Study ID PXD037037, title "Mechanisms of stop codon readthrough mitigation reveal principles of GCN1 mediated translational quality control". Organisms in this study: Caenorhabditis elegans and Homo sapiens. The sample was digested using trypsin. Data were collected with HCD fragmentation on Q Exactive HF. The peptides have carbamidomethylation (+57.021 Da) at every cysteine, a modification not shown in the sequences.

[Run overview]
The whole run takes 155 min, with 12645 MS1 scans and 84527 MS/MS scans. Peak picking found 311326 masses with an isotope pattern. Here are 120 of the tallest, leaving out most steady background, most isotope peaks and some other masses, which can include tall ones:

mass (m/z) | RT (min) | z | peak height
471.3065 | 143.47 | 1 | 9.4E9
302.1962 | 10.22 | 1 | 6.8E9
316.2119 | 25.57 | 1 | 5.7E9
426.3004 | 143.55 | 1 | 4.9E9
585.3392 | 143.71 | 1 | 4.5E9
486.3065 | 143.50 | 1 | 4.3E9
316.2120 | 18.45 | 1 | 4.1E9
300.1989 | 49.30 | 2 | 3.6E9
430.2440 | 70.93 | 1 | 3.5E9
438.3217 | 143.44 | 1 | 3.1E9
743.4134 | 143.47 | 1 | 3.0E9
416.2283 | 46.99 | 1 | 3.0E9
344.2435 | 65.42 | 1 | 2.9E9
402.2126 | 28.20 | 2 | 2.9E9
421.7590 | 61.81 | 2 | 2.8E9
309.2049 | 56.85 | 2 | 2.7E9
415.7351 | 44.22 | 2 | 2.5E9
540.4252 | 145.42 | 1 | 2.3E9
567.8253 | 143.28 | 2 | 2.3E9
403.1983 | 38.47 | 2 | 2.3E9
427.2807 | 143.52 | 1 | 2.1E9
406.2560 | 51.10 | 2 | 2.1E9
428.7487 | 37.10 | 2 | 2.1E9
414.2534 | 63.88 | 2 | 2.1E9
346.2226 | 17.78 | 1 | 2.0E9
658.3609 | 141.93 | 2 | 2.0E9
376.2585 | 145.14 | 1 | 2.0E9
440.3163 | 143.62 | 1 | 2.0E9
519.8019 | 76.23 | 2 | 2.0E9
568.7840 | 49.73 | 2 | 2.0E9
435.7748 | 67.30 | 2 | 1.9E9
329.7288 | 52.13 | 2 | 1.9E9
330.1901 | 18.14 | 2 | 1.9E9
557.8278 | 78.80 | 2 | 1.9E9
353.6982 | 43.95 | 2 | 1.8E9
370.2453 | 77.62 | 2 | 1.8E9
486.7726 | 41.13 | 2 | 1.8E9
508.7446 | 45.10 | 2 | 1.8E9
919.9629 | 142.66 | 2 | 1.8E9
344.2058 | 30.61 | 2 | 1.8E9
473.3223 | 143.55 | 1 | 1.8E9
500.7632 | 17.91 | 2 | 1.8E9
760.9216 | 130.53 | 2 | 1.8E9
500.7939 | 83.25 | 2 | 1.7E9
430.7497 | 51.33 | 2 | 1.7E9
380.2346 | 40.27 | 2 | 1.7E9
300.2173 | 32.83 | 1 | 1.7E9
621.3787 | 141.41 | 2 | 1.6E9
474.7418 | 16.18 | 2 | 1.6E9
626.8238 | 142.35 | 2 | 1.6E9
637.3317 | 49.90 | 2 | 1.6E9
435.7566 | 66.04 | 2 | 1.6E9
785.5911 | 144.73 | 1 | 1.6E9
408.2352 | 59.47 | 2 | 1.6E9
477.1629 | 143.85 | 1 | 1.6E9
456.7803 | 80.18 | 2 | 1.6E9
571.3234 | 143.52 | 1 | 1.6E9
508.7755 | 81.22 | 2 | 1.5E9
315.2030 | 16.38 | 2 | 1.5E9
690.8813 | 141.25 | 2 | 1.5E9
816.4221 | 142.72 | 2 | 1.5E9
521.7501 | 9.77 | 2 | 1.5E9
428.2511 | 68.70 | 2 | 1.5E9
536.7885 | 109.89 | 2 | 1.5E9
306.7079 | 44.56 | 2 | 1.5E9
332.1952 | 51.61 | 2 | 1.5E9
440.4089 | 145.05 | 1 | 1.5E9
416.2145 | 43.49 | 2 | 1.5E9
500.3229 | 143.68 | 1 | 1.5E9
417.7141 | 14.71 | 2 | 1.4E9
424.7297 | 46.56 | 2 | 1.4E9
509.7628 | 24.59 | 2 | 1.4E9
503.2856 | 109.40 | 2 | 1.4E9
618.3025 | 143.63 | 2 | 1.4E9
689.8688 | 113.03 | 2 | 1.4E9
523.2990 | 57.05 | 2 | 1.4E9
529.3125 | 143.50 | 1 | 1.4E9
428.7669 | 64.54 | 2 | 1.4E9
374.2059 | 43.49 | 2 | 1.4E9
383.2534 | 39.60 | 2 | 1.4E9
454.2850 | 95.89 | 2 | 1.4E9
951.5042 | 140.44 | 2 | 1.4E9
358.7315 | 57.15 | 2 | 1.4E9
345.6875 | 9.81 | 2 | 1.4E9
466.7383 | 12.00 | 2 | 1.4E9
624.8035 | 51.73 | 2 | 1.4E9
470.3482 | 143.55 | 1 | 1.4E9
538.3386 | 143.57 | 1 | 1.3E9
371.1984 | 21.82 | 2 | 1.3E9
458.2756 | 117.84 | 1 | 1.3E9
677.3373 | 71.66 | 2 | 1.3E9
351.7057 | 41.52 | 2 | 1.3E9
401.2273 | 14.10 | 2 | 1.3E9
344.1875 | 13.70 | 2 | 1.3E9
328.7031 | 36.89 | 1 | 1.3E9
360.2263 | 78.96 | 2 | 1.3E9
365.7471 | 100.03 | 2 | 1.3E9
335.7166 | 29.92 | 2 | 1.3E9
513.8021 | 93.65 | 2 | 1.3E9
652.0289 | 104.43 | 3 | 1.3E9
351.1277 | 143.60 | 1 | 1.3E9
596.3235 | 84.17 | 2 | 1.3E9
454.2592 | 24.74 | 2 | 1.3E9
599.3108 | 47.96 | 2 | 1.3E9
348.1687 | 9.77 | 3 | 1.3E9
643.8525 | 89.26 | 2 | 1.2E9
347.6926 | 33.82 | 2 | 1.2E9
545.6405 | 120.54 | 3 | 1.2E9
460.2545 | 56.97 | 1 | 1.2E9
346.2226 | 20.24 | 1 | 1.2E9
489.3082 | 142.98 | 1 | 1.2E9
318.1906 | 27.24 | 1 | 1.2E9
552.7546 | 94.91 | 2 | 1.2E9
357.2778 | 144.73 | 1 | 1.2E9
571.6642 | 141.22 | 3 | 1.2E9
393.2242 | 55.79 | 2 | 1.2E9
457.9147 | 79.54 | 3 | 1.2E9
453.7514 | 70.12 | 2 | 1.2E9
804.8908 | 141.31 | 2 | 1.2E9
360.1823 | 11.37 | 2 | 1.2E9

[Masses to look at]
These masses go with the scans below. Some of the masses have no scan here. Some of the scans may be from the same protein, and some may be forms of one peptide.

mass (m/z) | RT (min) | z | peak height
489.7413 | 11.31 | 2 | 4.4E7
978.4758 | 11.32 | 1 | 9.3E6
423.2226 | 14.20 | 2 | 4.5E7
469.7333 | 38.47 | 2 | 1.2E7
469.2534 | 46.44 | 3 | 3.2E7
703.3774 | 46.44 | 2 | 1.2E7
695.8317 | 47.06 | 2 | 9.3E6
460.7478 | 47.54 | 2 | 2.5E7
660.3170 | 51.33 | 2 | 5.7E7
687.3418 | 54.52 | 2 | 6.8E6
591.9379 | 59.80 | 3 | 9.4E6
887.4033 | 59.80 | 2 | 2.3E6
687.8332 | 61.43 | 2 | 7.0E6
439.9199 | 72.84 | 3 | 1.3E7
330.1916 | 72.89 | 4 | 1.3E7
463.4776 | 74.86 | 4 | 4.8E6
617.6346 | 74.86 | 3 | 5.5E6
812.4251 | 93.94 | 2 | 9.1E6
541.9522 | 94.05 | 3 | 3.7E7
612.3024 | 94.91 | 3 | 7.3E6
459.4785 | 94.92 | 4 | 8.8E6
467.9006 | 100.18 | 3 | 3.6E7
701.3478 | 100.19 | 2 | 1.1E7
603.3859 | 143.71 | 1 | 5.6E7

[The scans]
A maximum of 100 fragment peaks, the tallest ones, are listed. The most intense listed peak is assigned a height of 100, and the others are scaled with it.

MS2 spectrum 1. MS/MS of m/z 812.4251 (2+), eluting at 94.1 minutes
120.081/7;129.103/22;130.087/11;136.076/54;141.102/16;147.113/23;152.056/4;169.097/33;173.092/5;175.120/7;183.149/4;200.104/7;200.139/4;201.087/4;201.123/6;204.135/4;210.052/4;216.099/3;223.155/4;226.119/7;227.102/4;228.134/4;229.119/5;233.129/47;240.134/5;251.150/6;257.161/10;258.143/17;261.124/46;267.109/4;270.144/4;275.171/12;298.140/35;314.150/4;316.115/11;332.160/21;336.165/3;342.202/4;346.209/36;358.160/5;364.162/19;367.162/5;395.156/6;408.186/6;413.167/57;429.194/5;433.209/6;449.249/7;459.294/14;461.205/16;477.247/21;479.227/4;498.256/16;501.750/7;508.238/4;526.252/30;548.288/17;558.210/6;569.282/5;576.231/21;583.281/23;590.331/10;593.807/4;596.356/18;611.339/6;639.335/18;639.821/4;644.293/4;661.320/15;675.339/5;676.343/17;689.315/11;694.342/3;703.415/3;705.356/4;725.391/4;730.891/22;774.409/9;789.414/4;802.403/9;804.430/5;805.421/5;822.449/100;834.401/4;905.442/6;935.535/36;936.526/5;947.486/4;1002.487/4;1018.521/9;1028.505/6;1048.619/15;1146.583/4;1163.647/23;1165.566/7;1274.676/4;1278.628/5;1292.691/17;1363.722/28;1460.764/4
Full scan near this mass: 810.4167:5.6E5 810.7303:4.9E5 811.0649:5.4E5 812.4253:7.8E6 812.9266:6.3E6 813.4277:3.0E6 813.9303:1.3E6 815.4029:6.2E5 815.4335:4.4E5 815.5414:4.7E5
Candidates:
  YPAEDILPEHIAQK (confidence 99%)
From: Pyr_redox_2 domain-containing protein (wah-1, Q9U229)
Peak annotations: 822.45 = y7+, 413.17 = int PAED, 136.08 = imm. Y, 233.13 = a2+, 261.12 = b2+, 935.54 = y8+, 346.21 = y3+, 298.14 = int PAE, 169.10 = int PA, 526.25 = int PAEDI, 1363.72 = y12+, 1163.65 = y10+, 147.11 = y1+, 583.28 = b10++, 730.89 = y13++, 129.10 = y1-H2O+, 576.23 = b5+, 477.25 = int LPEH, 332.16 = b3+, 364.16 = int PEH, 596.36 = y5+, 639.34 = int PAEDIL, 676.34 = int PEHIAQ, 1292.69 = y11+, 548.29 = int PEHIA, 258.14 = y2-NH3+, 141.10 = int PA-CO, 461.21 = b4+, 661.32 = a6+, 1048.62 = y9+, 459.29 = y4+, 275.17 = y2+, 689.32 = b6+, 130.09 = y1-NH3+, 316.12 = int AED, 257.16 = y2-H2O+, 802.40 = b7+, 774.41 = a7+, 1165.57 = b10+, 200.10 = int AQ, 201.12 = int DI-CO, 433.21 = a4+, 251.15 = int HI, 1028.51 = b9+, 358.16 = int EDI, 675.34 = b12++, 805.42 = y7-NH3+, 1278.63 = b11+, 173.09 = int AE-CO, 229.12 = int DI, 804.43 = y7-H2O+, 342.20 = int DIL, 201.09 = int AE, 1274.68 = y11-H2O+, 725.39 = y6+, 223.16 = int HI-CO, 639.82 = b11++, 267.11 = int EH, 1460.76 = y13+, 227.10 = int PE, 314.15 = b3-H2O+

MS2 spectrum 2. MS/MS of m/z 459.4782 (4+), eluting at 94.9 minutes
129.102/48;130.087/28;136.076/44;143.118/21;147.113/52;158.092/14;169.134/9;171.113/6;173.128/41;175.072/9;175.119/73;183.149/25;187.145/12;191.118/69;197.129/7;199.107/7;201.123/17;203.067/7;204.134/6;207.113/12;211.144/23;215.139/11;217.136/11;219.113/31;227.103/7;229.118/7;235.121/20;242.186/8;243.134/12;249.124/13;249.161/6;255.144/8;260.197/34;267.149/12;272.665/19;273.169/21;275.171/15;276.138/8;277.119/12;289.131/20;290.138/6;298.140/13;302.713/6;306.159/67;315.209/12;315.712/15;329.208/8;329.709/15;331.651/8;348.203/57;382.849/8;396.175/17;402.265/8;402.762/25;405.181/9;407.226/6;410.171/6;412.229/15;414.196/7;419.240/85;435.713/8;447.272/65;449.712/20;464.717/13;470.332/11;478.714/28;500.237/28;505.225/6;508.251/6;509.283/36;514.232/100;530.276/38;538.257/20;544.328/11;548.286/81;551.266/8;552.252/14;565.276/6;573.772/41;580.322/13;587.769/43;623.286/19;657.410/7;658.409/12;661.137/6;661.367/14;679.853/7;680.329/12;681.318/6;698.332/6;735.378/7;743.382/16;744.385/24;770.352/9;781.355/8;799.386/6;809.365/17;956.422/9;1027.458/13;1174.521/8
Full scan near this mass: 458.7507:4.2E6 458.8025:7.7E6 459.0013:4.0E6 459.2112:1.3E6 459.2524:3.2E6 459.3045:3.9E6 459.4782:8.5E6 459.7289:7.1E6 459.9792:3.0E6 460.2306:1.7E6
Candidates:
  AFEEHRQEFIELMR (confidence 99%)
From: Calx-beta domain-containing protein (ncx-2, H2KYP2)
Peak annotations: 514.23 = b8++, 419.24 = y3+, 548.29 = y4+, 175.12 = y1+, 191.12 = a2+, 306.16 = y2+, 587.77 = b9++, 530.28 = y4-H2O+, 219.11 = b2+, 744.39 = y11++, 289.13 = y2-NH3+, 449.71 = b7++, 158.09 = y1-NH3+, 552.25 = int EEHR, 661.37 = y5+, 1027.46 = b8+, 770.35 = b6+, 551.27 = int EHRQ, 1174.52 = b9+, 679.85 = y10++, 735.38 = y11-H2O++, 505.23 = b8-H2O++

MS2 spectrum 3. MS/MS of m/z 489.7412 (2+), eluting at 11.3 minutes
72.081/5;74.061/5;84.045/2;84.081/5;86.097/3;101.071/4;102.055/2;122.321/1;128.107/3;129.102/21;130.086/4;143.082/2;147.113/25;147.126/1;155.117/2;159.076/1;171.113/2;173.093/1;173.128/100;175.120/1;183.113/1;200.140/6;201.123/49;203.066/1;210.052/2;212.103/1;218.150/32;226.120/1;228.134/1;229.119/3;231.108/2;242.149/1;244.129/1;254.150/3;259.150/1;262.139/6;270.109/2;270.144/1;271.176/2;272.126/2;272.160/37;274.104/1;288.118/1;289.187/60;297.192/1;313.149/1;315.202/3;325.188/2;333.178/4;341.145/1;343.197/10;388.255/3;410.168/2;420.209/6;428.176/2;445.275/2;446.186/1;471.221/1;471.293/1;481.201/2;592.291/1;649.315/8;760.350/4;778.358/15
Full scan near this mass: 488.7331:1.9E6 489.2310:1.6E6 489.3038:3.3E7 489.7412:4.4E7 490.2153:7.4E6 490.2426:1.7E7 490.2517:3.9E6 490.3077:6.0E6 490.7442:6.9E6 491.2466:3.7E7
Candidates:
  TVEGTASADK (confidence 99%)
From: Calx-beta domain-containing protein (ncx-2, H2KYP2)
Peak annotations: 173.13 = a2+, 201.12 = b2+, 147.11 = y1+, 129.10 = y1-H2O+, 778.36 = y8+, 649.32 = y7+, 420.21 = y4+, 262.14 = y2+, 72.08 = imm. V, 84.08 = imm. K-NH3, 74.06 = a1+, 130.09 = y1-NH3+, 760.35 = y8-H2O+, 333.18 = y3+, 229.12 = int VE, 102.06 = imm. E, 270.11 = int EGT-H2O, 84.05 = imm. E-H2O, 183.11 = b2-H2O+, 244.13 = y2-H2O+, 592.29 = y6+, 159.08 = int GT, 274.10 = int SAD, 173.09 = int TA, 288.12 = int EGT

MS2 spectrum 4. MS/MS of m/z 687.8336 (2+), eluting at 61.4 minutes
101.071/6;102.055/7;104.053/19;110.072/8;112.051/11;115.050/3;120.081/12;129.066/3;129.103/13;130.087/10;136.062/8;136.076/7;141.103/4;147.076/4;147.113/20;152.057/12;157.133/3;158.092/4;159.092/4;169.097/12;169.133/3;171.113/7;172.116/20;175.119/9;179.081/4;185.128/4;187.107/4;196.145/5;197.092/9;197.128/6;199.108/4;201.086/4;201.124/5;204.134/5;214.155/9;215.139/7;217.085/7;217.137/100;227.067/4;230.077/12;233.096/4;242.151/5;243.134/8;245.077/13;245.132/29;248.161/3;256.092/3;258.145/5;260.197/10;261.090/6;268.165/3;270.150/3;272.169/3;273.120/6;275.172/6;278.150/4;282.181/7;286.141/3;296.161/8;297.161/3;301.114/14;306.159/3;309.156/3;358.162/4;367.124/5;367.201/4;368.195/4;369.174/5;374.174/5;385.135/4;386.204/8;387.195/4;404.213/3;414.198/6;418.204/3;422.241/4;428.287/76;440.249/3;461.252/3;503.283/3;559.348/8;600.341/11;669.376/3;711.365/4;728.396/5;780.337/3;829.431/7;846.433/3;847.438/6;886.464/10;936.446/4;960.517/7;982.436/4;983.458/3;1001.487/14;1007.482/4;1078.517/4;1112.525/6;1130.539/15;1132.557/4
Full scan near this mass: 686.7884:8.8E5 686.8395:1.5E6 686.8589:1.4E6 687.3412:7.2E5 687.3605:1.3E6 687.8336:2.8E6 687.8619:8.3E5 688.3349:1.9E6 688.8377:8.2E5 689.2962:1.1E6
Candidates:
  MLEN(deam)GTQGDPALK (confidence 99%)
From: Calx-beta domain-containing protein (ncx-2, H2KYP2)
Peak annotations: 217.14 = a2+, 428.29 = y4+, 245.13 = b2+, 147.11 = y1+, 104.05 = imm. M, 1130.54 = y11+, 1001.49 = y10+, 301.11 = int QGD, 129.10 = y1-H2O+, 245.08 = int EN(deam), 169.10 = int PA, 600.34 = y6+, 886.46 = y9+, 130.09 = y1-NH3+, 260.20 = y2+, 243.13 = int LE, 282.18 = int PAL, 215.14 = int LE-CO, 102.06 = imm. E, 829.43 = y8+, 101.07 = imm. Q, 1112.53 = y11-H2O+, 728.40 = y7+, 374.17 = b3+, 227.07 = int EN(deam)-H2O, 185.13 = int AL, 358.16 = int LEN(deam), 141.10 = int PA-CO, 711.37 = y7-NH3+, 157.13 = int AL-CO

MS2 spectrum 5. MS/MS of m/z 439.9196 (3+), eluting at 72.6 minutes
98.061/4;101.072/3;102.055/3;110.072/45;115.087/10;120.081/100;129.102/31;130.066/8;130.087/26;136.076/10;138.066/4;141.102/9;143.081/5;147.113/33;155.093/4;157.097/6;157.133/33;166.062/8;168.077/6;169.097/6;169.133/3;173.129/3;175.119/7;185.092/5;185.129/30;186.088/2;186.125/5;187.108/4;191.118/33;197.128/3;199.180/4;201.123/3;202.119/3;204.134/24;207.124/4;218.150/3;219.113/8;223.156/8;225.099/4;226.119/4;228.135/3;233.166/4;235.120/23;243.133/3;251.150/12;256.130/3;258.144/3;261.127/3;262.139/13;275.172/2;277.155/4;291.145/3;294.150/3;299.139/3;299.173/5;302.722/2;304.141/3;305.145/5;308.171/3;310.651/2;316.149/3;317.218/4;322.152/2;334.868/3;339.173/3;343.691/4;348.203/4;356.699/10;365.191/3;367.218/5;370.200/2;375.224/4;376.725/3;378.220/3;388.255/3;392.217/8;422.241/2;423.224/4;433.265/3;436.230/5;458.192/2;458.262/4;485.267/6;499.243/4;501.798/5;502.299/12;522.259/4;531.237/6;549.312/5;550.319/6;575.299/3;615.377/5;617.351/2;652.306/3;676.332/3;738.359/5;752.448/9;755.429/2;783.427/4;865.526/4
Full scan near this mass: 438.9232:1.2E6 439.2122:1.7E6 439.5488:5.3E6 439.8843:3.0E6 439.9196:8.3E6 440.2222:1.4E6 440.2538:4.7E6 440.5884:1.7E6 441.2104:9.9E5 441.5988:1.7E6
Candidates:
  FAPHLHINAIGK (confidence 99%)
From: Pyr_redox_2 domain-containing protein (wah-1, Q9U229)
Peak annotations: 120.08 = imm. F, 110.07 = imm. H, 157.13 = int AI-CO, 147.11 = y1+, 191.12 = a2+, 129.10 = y1-H2O+, 185.13 = int AI, 130.09 = y1-NH3+, 204.13 = y2+, 235.12 = int PH, 502.30 = y5+, 251.15 = int HL, 141.10 = int AP-CO, 752.45 = y7+, 219.11 = b2+, 223.16 = int HL-CO, 550.32 = y10++, 485.27 = y5-NH3+, 169.10 = int AP, 367.22 = y10+++, 186.13 = y2-H2O+, 501.80 = y9++, 299.17 = int INA, 436.23 = int HINA, 615.38 = y6+, 865.53 = y8+, 348.20 = int PHL, 317.22 = y3+, 207.12 = int PH-CO, 187.11 = y2-NH3+, 365.19 = int HIN, 376.73 = y7++, 334.87 = y9+++, 228.14 = int IN, 388.26 = y4+, 433.27 = y8++, 186.09 = int NA

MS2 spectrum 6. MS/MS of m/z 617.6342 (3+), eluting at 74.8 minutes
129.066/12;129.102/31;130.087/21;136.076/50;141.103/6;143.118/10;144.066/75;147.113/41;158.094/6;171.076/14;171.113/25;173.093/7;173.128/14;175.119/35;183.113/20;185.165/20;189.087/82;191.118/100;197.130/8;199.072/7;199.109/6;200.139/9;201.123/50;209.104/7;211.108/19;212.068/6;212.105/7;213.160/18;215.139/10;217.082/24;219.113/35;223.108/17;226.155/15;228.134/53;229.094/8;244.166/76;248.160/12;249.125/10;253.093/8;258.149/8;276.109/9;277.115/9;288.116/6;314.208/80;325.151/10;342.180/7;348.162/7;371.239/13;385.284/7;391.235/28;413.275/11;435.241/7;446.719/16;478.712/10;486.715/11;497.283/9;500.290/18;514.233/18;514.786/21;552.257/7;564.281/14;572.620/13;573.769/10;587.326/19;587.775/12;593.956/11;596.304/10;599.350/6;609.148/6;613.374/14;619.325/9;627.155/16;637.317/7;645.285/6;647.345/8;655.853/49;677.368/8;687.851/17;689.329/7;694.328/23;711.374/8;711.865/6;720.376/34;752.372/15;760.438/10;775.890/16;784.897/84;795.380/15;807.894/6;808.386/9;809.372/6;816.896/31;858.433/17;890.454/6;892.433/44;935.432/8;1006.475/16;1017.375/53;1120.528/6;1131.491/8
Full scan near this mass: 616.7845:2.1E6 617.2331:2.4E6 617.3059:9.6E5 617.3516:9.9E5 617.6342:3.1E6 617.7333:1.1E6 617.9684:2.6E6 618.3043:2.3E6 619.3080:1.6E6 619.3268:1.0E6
Compared with scan 2, this peptide measures about 16.00 Da heavier. Shared peaks include that scan's b2+, b8++, b9++ and y1+. Shifted by that mass, divided by the ion's charge: that scan's y3+ to 435.24, y4+ to 564.28, y5+ to 677.37, y10++ to 687.85, y11++ to 752.37.
Candidates:
  AFEEHRQEFIELM(ox)R (confidence 99%)
From: Calx-beta domain-containing protein (ncx-2, H2KYP2)
Peak annotations: 191.12 = a2+, 784.90 = y12-CH4SO++, 655.85 = y10-CH4SO++, 175.12 = y1+, 219.11 = b2+, 720.38 = y11-CH4SO++, 816.90 = y12++, 587.33 = y9-CH4SO++, 514.23 = b8++, 687.85 = y10++, 752.37 = y11++, 564.28 = y4+, 371.24 = y3-CH4SO+, 587.78 = b9++, 593.96 = y13+++, 760.44 = y6-CH4SO+, 596.30 = parent-CH4SO+++, 619.33 = y9++, 808.39 = y12-NH3++, 677.37 = y5+, 435.24 = y3+, 348.16 = b3+, 807.89 = y12-H2O++, 158.09 = y1-NH3+

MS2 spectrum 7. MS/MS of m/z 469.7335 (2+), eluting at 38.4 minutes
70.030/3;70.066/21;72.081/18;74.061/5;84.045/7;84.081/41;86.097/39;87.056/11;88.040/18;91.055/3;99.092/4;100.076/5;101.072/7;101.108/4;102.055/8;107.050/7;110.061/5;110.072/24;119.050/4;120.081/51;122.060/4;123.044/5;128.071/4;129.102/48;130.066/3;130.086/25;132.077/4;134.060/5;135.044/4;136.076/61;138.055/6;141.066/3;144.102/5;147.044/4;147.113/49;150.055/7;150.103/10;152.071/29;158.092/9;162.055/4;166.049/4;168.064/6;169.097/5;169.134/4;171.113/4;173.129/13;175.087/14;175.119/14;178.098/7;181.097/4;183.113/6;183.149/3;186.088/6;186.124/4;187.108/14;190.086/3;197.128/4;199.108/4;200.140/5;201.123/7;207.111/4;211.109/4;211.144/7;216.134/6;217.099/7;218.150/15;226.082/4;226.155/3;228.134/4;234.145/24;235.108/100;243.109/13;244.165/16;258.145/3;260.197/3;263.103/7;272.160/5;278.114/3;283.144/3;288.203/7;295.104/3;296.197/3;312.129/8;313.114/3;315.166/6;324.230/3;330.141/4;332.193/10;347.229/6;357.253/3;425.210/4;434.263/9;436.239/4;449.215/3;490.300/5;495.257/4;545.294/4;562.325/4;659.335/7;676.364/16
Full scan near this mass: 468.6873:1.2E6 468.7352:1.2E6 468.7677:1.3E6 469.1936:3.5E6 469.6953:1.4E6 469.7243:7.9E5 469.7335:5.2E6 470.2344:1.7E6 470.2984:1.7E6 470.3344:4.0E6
Candidates:
  DFNQSLSK (confidence 99%)
From: Major facilitator superfamily (MFS) profile domain-containing protein (mct-4, H2L0E5)
Peak annotations: 235.11 = a2+, 120.08 = imm. F, 147.11 = y1+, 129.10 = y1-H2O+, 84.08 = imm. K-NH3, 86.10 = imm. L/I, 130.09 = y1-NH3+, 234.15 = y2+, 88.04 = a1+, 676.36 = y6+, 87.06 = imm. N, 434.26 = y4+, 312.13 = int NQS-H2O, 84.05 = imm. Q-NH3, 101.07 = imm. Q, 263.10 = b2+, 659.34 = y6-NH3+, 216.13 = y2-H2O+, 347.23 = y3+, 330.14 = int NQS, 545.29 = y5-NH3+, 101.11 = imm. K, 562.33 = y5+

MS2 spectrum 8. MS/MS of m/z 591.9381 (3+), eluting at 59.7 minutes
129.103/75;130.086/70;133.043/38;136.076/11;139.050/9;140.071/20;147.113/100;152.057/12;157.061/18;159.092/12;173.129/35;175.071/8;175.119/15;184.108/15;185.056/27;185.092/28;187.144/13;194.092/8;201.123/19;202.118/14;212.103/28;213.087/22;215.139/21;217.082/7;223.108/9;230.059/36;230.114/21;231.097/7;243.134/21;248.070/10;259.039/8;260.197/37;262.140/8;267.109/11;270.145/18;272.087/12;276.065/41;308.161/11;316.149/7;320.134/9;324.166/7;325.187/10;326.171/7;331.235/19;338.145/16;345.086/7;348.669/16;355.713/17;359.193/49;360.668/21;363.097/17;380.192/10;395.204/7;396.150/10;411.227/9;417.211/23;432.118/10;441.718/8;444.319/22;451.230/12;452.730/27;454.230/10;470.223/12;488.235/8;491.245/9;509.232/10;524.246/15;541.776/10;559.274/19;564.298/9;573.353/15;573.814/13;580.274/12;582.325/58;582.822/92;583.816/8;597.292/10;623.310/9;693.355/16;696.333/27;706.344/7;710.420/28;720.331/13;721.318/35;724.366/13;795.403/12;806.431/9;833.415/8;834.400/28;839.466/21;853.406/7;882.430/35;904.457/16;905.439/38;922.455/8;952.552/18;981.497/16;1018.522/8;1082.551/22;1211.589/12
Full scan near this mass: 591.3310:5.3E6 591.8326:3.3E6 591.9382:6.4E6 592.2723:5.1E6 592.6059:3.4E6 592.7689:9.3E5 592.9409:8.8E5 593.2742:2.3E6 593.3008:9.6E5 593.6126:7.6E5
Candidates:
  CDSSLETVSVHAEPDK (confidence 99%)
From: Pyr_redox_2 domain-containing protein (wah-1, Q9U229)
Peak annotations: 147.11 = y1+, 129.10 = y1-H2O+, 130.09 = y1-NH3+, 359.19 = y3+, 276.07 = b2+, 133.04 = a1+, 882.43 = y8+, 696.33 = y6+, 1082.55 = y10+, 559.27 = y5+, 363.10 = b3+, 338.15 = int HAE, 981.50 = y9+, 348.67 = y6++, 1211.59 = y11+, 470.22 = y4-H2O+, 795.40 = y7+, 597.29 = y11-H2O++, 432.12 = b4-H2O+, 541.78 = y10++, 248.07 = a2+, 320.13 = int HAE-H2O, 441.72 = y8++, 262.14 = y2+, 488.24 = y4+, 395.20 = int SVHA, 345.09 = b3-H2O+, 324.17 = int SVH
Probable co-eluting peptide: QTIEHELALK (2+), giving 230.11 = b2+, 260.20 = y2+, 331.24 = y3+, 444.32 = y4+, 710.42 = y6+, 839.47 = y7+, 952.55 = y8+

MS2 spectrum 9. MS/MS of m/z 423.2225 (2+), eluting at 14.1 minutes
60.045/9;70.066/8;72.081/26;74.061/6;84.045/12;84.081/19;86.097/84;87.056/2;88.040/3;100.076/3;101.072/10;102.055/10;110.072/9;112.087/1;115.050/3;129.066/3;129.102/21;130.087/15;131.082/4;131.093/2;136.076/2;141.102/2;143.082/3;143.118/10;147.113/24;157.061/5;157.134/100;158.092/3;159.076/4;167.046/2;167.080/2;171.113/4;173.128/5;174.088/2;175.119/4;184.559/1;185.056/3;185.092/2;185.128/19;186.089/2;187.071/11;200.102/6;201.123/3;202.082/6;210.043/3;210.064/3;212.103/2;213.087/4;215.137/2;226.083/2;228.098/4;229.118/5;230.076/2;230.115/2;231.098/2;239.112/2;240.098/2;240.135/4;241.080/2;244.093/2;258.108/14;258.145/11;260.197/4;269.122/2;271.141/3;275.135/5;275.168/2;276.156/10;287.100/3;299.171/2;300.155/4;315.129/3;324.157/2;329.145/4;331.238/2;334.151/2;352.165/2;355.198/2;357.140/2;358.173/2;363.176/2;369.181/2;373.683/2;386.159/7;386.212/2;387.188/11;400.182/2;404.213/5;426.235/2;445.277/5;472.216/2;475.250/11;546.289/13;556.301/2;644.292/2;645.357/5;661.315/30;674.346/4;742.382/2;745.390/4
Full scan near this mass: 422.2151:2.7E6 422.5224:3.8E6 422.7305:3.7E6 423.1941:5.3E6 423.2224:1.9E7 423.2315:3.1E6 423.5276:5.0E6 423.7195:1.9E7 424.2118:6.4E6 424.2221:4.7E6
Candidates:
  ALDAAQEK (confidence 99%)
From: Calx-beta domain-containing protein (ncx-2, H2KYP2)
Peak annotations: 157.13 = a2+, 86.10 = imm. L/I, 661.32 = y6+, 147.11 = y1+, 129.10 = y1-H2O+, 185.13 = b2+, 84.08 = imm. K-NH3, 130.09 = y1-NH3+, 258.11 = int QE, 546.29 = y5+, 84.05 = imm. E-H2O, 387.19 = y3-NH3+, 187.07 = int DA, 258.15 = y2-H2O+, 475.25 = y4+, 276.16 = y2+, 102.06 = imm. E, 101.07 = imm. Q, 200.10 = int AQ, 404.21 = y3+, 229.12 = int LD, 159.08 = int DA-CO, 300.16 = b3+, 329.15 = int AQE, 271.14 = int AAQ, 201.12 = int LD-CO, 143.08 = int AA, 88.04 = imm. D, 240.10 = int QE-H2O, 644.29 = y6-NH3+, 230.12 = int QE-CO, 400.18 = int AAQE

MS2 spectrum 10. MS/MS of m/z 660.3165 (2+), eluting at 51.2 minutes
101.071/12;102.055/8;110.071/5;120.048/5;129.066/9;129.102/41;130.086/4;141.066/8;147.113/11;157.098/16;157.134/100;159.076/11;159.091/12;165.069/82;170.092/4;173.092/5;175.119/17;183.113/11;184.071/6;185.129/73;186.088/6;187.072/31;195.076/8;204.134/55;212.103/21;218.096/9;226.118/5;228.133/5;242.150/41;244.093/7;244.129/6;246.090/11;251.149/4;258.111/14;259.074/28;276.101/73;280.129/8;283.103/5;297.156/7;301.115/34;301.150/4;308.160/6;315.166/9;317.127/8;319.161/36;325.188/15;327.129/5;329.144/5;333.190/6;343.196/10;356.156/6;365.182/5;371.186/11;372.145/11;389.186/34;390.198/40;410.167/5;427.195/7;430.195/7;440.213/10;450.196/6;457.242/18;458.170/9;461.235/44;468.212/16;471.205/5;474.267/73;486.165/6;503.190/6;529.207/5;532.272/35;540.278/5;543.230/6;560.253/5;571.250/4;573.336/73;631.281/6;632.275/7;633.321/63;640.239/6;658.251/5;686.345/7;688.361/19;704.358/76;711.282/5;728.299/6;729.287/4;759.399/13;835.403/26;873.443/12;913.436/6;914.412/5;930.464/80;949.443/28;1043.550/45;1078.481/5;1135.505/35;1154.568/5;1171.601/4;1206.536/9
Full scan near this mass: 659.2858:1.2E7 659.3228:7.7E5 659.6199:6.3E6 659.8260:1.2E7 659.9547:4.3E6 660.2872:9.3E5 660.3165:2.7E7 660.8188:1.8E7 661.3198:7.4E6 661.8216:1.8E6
Candidates:
  LAGENMATAAADGK (confidence 99%)
From: Pyr_redox_2 domain-containing protein (wah-1, Q9U229)
Peak annotations: 157.13 = a2+, 704.36 = y8+, 185.13 = b2+, 633.32 = y7+, 204.13 = y2+, 461.24 = y5+, 129.10 = y1-H2O+, 242.15 = b3+, 390.20 = y4+, 319.16 = y3+, 1135.51 = y12+, 532.27 = y6+, 301.12 = int GEN, 949.44 = y10+, 835.40 = y9+, 468.21 = b5-NH3+, 147.11 = y1+, 315.17 = int ATAA, 1206.54 = y13+, 102.06 = imm. E, 317.13 = int NMA, 244.09 = int ADG, 686.35 = y8-H2O+, 308.16 = y7-H2O++, 244.13 = int ATA, 283.10 = int GEN-H2O, 329.14 = int AAAD, 1078.48 = y11+, 226.12 = int ATA-H2O, 301.15 = y3-H2O+, 130.09 = y1-NH3+
Probable co-eluting peptide: M(ox)QLGNADVPTTR (2+), giving 175.12 = y1+, 276.10 = b2+, 389.19 = b3+, 474.27 = y4+, 560.25 = b5+, 573.34 = y5+, 688.36 = y6+, 759.40 = y7+, 873.44 = y8+, 930.46 = y9+, 1043.55 = y10+, 1171.60 = y11+

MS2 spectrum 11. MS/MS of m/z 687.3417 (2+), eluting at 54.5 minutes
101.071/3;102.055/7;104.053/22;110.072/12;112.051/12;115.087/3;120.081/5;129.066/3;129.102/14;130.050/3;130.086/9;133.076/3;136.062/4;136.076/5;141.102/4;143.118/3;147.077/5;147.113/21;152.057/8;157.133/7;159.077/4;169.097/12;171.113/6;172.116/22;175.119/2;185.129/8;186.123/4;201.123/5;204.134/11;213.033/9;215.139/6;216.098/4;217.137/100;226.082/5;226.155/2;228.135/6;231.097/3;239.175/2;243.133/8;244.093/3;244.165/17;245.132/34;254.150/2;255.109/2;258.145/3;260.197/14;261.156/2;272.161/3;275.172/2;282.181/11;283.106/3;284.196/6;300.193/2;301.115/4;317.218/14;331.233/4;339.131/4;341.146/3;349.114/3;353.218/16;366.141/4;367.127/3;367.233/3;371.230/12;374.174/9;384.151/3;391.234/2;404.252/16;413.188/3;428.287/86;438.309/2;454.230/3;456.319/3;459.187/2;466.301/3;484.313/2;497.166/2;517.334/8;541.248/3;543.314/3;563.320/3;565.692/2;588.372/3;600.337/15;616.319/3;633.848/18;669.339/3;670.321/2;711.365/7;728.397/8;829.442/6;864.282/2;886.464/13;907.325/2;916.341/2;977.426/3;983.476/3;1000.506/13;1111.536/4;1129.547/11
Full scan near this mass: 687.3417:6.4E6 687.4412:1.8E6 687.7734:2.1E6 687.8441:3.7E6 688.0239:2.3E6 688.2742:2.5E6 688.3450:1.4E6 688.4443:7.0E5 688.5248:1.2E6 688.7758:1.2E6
Relative to scan 4, the neutral mass is about 0.98 Da lighter. The peaks in common include that scan's b3+, y1+, y2+, y4+, y6+, y7+, y8+ and y9+. Shifted by that mass: scan 4's y10+ to 1000.51, y11+ to 1129.55.
Candidates:
  MLENGTQGDPALK (confidence 99%)
From: Calx-beta domain-containing protein (ncx-2, H2KYP2)
Peak annotations: 217.14 = a2+, 428.29 = y4+, 245.13 = b2+, 104.05 = imm. M, 147.11 = y1+, 600.34 = y6+, 260.20 = y2+, 129.10 = y1-H2O+, 886.46 = y9+, 1000.51 = y10+, 169.10 = int PA, 1129.55 = y11+, 282.18 = int PAL, 130.09 = y1-NH3+, 374.17 = b3+, 185.13 = int AL, 243.13 = int LE, 728.40 = y7+, 157.13 = int AL-CO, 102.06 = imm. E, 711.37 = y7-NH3+, 829.44 = y8+, 215.14 = int LE-CO, 226.08 = int EN-H2O, 216.10 = int EN-CO, 301.12 = int ENG, 1111.54 = y11-H2O+, 159.08 = int GT, 331.23 = y3+, 141.10 = int PA-CO, 341.15 = int GDPA, 244.09 = int EN, 543.31 = y5+, 983.48 = y10-NH3+, 101.07 = imm. Q, 283.11 = int ENG-H2O

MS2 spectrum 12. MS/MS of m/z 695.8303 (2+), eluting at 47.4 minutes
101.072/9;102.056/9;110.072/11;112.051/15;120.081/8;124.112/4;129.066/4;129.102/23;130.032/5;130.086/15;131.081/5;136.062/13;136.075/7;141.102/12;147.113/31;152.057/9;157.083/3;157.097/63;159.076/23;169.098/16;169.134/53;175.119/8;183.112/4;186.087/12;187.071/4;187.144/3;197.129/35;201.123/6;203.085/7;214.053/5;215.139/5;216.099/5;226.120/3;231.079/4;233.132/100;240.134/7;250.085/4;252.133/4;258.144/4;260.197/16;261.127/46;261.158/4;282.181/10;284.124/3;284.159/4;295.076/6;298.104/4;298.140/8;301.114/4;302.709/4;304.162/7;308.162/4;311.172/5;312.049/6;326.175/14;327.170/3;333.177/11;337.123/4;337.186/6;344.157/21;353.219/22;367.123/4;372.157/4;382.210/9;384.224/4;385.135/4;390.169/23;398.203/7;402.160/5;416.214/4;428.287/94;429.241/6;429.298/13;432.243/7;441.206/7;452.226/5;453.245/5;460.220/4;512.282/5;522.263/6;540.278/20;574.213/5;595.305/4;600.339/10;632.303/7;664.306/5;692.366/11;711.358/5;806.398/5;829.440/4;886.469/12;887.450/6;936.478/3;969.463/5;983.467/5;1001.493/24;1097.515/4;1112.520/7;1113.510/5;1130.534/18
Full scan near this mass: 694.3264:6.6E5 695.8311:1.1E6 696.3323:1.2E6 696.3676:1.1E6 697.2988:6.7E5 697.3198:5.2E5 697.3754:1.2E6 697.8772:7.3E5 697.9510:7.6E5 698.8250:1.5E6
Relative to scan 4, the neutral mass is about 15.99 Da heavier. Shared peaks include that scan's y1+, y2+, y4+, y6+, y8+, y9+, y10+ and y11+. Moved by the same mass: that scan's b2+ to 261.13, b3+ to 390.17.
Candidates:
  M(ox)LEN(deam)GTQGDPALK (confidence 95%)
From: Calx-beta domain-containing protein (ncx-2, H2KYP2)
Peak annotations: 233.13 = a2+, 428.29 = y4+, 261.13 = b2+, 197.13 = b2-CH4SO+, 147.11 = y1+, 1001.49 = y10+, 390.17 = b3+, 129.10 = y1-H2O+, 344.16 = int GTQG, 1130.53 = y11+, 260.20 = y2+, 130.09 = y1-NH3+, 886.47 = y9+, 600.34 = y6+, 282.18 = int PAL, 102.06 = imm. E, 101.07 = imm. Q, 1112.52 = y11-H2O+, 402.16 = int N(deam)GTQ, 1113.51 = y11-NH3+, 829.44 = y8+, 372.16 = b3-H2O+, 301.11 = int QGD, 284.12 = int DPA

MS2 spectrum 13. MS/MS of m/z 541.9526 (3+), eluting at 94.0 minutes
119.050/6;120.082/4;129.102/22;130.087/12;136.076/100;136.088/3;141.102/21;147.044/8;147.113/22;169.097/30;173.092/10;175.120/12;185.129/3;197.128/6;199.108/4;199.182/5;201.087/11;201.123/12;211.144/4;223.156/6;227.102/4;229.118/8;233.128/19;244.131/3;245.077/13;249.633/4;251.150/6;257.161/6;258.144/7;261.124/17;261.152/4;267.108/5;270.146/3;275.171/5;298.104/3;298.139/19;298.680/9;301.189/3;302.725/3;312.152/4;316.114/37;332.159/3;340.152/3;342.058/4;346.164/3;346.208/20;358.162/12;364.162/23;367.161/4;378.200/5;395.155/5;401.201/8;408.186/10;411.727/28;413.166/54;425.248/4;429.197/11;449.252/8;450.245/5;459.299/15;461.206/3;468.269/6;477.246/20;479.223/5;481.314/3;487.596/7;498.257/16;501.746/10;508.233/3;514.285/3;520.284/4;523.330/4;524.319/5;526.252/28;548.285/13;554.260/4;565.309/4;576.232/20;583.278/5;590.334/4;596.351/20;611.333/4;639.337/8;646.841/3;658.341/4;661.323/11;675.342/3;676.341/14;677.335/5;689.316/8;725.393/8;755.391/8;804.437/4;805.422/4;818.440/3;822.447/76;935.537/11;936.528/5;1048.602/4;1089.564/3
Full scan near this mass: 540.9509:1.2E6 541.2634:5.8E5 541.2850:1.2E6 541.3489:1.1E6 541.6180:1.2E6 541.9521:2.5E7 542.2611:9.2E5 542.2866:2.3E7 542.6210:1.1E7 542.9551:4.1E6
The same neutral mass as scan 1, at another charge and at about the same time. Recurring here: scan 1's y2+, y3+, y4+, y5+, y6+, y7+, y8+ and y9+.
Candidates:
  YPAEDILPEHIAQK (confidence 99%)
From: Pyr_redox_2 domain-containing protein (wah-1, Q9U229)
Peak annotations: 136.08 = imm. Y, 822.45 = y7+, 413.17 = int PAED, 316.11 = int AED, 526.25 = int PAEDI, 411.73 = y7++, 364.16 = int PEH, 129.10 = y1-H2O+, 147.11 = y1+, 576.23 = b5+, 477.25 = int LPEH, 346.21 = y3+, 596.35 = y5+, 298.14 = int PAE, 233.13 = a2+, 261.12 = b2+, 459.30 = y4+, 676.34 = int PEHIAQ, 548.29 = int PEHIA, 358.16 = int EDI, 130.09 = y1-NH3+, 661.32 = a6+, 429.20 = int AEDI, 935.54 = y8+, 298.68 = y5++, 639.34 = int PAEDIL, 689.32 = b6+, 725.39 = y6+, 258.14 = y2-NH3+, 487.60 = y13+++, 468.27 = y8++, 257.16 = y2-H2O+, 583.28 = b10++, 450.25 = int HIAQ, 275.17 = y2+, 804.44 = y7-H2O+, 1048.60 = y9+, 805.42 = y7-NH3+, 461.21 = b4+, 332.16 = b3+, 298.10 = int AED-H2O, 675.34 = b12++, 646.84 = y11++, 340.15 = int EDI-H2O

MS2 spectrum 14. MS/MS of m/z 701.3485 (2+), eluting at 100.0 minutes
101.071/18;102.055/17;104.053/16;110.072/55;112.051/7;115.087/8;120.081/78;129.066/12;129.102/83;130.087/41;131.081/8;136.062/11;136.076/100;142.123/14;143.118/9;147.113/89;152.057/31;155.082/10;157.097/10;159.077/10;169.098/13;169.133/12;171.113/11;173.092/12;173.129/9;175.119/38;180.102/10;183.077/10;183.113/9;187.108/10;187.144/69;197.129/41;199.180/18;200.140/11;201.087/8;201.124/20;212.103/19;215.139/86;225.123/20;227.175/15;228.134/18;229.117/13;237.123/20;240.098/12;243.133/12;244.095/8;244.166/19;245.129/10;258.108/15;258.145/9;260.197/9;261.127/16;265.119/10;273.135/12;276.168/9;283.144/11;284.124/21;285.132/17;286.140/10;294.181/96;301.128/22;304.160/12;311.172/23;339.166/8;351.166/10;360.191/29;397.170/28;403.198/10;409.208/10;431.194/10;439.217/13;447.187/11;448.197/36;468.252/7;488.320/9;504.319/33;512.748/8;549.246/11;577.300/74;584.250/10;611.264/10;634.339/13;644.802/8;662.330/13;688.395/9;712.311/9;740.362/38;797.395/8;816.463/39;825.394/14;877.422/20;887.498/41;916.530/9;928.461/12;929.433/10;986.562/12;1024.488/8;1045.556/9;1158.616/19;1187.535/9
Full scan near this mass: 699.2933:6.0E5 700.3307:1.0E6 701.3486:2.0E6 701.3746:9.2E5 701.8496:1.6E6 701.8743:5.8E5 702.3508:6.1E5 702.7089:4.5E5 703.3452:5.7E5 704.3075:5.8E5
Candidates:
  ITYFHYPADFK (confidence 99%)
From: Pyr_redox_2 domain-containing protein (wah-1, Q9U229)
Peak annotations: 136.08 = imm. Y, 294.18 = y2+, 147.11 = y1+, 215.14 = b2+, 129.10 = y1-H2O+, 120.08 = imm. F, 577.30 = y5+, 187.14 = a2+, 110.07 = imm. H, 197.13 = b2-H2O+, 130.09 = y1-NH3+, 740.36 = y6+, 448.20 = int YFH, 360.19 = b3-H2O+, 301.13 = int HY, 284.12 = int PAD, 237.12 = int TY-CO, 877.42 = y7+, 285.13 = int FH, 825.39 = b6+, 439.22 = y7++, 662.33 = b5+, 634.34 = a5+, 169.10 = int PA, 273.14 = int HY-CO, 447.19 = int YPAD, 549.25 = int TYFH, 409.21 = y3+, 431.19 = int PADF, 611.26 = int YFHY, 265.12 = int TY, 276.17 = y2-H2O+, 797.40 = a6+, 1024.49 = y8+, 644.80 = y10++, 512.75 = y8++

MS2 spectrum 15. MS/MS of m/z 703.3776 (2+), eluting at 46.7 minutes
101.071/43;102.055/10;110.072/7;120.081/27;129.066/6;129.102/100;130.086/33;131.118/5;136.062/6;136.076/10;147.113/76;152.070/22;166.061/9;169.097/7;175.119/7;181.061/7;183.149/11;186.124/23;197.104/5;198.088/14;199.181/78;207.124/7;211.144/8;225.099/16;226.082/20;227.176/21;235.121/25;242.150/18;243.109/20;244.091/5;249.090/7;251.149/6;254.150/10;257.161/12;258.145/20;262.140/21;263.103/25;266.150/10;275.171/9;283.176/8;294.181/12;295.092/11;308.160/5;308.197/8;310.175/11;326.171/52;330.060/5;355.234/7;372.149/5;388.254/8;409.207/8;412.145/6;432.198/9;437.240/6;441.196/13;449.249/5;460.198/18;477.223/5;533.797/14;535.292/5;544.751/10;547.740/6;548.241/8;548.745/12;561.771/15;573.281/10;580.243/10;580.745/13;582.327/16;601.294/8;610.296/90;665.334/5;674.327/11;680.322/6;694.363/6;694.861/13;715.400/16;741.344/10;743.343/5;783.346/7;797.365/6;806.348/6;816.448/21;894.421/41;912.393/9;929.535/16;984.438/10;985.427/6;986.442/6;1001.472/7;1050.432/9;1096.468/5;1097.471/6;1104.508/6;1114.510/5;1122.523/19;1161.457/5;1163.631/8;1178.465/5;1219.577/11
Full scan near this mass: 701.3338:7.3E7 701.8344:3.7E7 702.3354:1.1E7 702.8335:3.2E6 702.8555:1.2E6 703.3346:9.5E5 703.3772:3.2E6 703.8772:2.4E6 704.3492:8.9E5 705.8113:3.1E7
Candidates:
  QNPHITPTELQK (confidence 99%)
From: Calx-beta domain-containing protein (ncx-2, H2KYP2)
Peak annotations: 129.10 = y1-H2O+, 147.11 = y1+, 101.07 = a1+, 130.09 = y1-NH3+, 816.45 = y7+, 243.11 = b2+, 226.08 = b2-NH3+, 258.15 = y2-NH3+, 460.20 = b4-NH3+, 715.40 = y6+, 582.33 = y10++, 929.54 = y8+, 225.10 = b2-H2O+, 533.80 = y9++, 694.86 = parent-NH3++, 257.16 = y2-H2O+, 674.33 = b6-NH3+, 573.28 = b5-NH3+, 102.06 = imm. E, 275.17 = y2+, 1163.63 = y10+, 388.25 = y3+, 1001.47 = b9-NH3+, 110.07 = imm. H, 694.36 = parent-H2O++, 477.22 = b4+, 449.25 = int PHIT

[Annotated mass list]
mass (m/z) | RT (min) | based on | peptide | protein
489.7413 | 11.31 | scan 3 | TVEGTASADK | ncx-2
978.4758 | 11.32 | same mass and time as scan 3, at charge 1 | TVEGTASADK | ncx-2
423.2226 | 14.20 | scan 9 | ALDAAQEK | ncx-2
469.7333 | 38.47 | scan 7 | DFNQSLSK | mct-4
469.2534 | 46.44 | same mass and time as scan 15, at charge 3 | QNPHITPTELQK | ncx-2
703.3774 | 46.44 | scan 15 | QNPHITPTELQK | ncx-2
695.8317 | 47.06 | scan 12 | M(ox)LEN(deam)GTQGDPALK | ncx-2
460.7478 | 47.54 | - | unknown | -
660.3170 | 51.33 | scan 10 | LAGENMATAAADGK | wah-1
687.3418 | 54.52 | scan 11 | MLENGTQGDPALK | ncx-2
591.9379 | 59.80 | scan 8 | CDSSLETVSVHAEPDK | wah-1
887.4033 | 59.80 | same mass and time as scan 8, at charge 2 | CDSSLETVSVHAEPDK | wah-1
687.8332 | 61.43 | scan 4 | MLEN(deam)GTQGDPALK | ncx-2
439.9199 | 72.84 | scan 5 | FAPHLHINAIGK | wah-1
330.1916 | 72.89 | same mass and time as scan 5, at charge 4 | FAPHLHINAIGK | wah-1
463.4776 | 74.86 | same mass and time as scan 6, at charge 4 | AFEEHRQEFIELM(ox)R | ncx-2
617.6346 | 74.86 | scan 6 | AFEEHRQEFIELM(ox)R | ncx-2
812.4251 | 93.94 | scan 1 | YPAEDILPEHIAQK | wah-1
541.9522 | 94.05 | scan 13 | YPAEDILPEHIAQK | wah-1
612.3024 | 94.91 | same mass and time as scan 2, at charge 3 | AFEEHRQEFIELMR | ncx-2
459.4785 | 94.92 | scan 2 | AFEEHRQEFIELMR | ncx-2
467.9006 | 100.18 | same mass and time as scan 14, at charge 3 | ITYFHYPADFK | wah-1
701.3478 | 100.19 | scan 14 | ITYFHYPADFK | wah-1
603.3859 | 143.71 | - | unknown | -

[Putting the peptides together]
- Scans 1, 5, 8, 10, 13 and 14: 5 peptides of Pyr_redox_2 domain-containing protein (wah-1, Q9U229). These scans cover residues 389-399, 447-460, 573-586 and 602-629 of its 700 residues.
- Scans 2, 3, 4, 6, 9, 11, 12 and 15: 5 peptides of Calx-beta domain-containing protein (ncx-2, H2KYP2). These scans cover residues 265-291, 296-307, 350-357 and 533-542 of its 975 residues.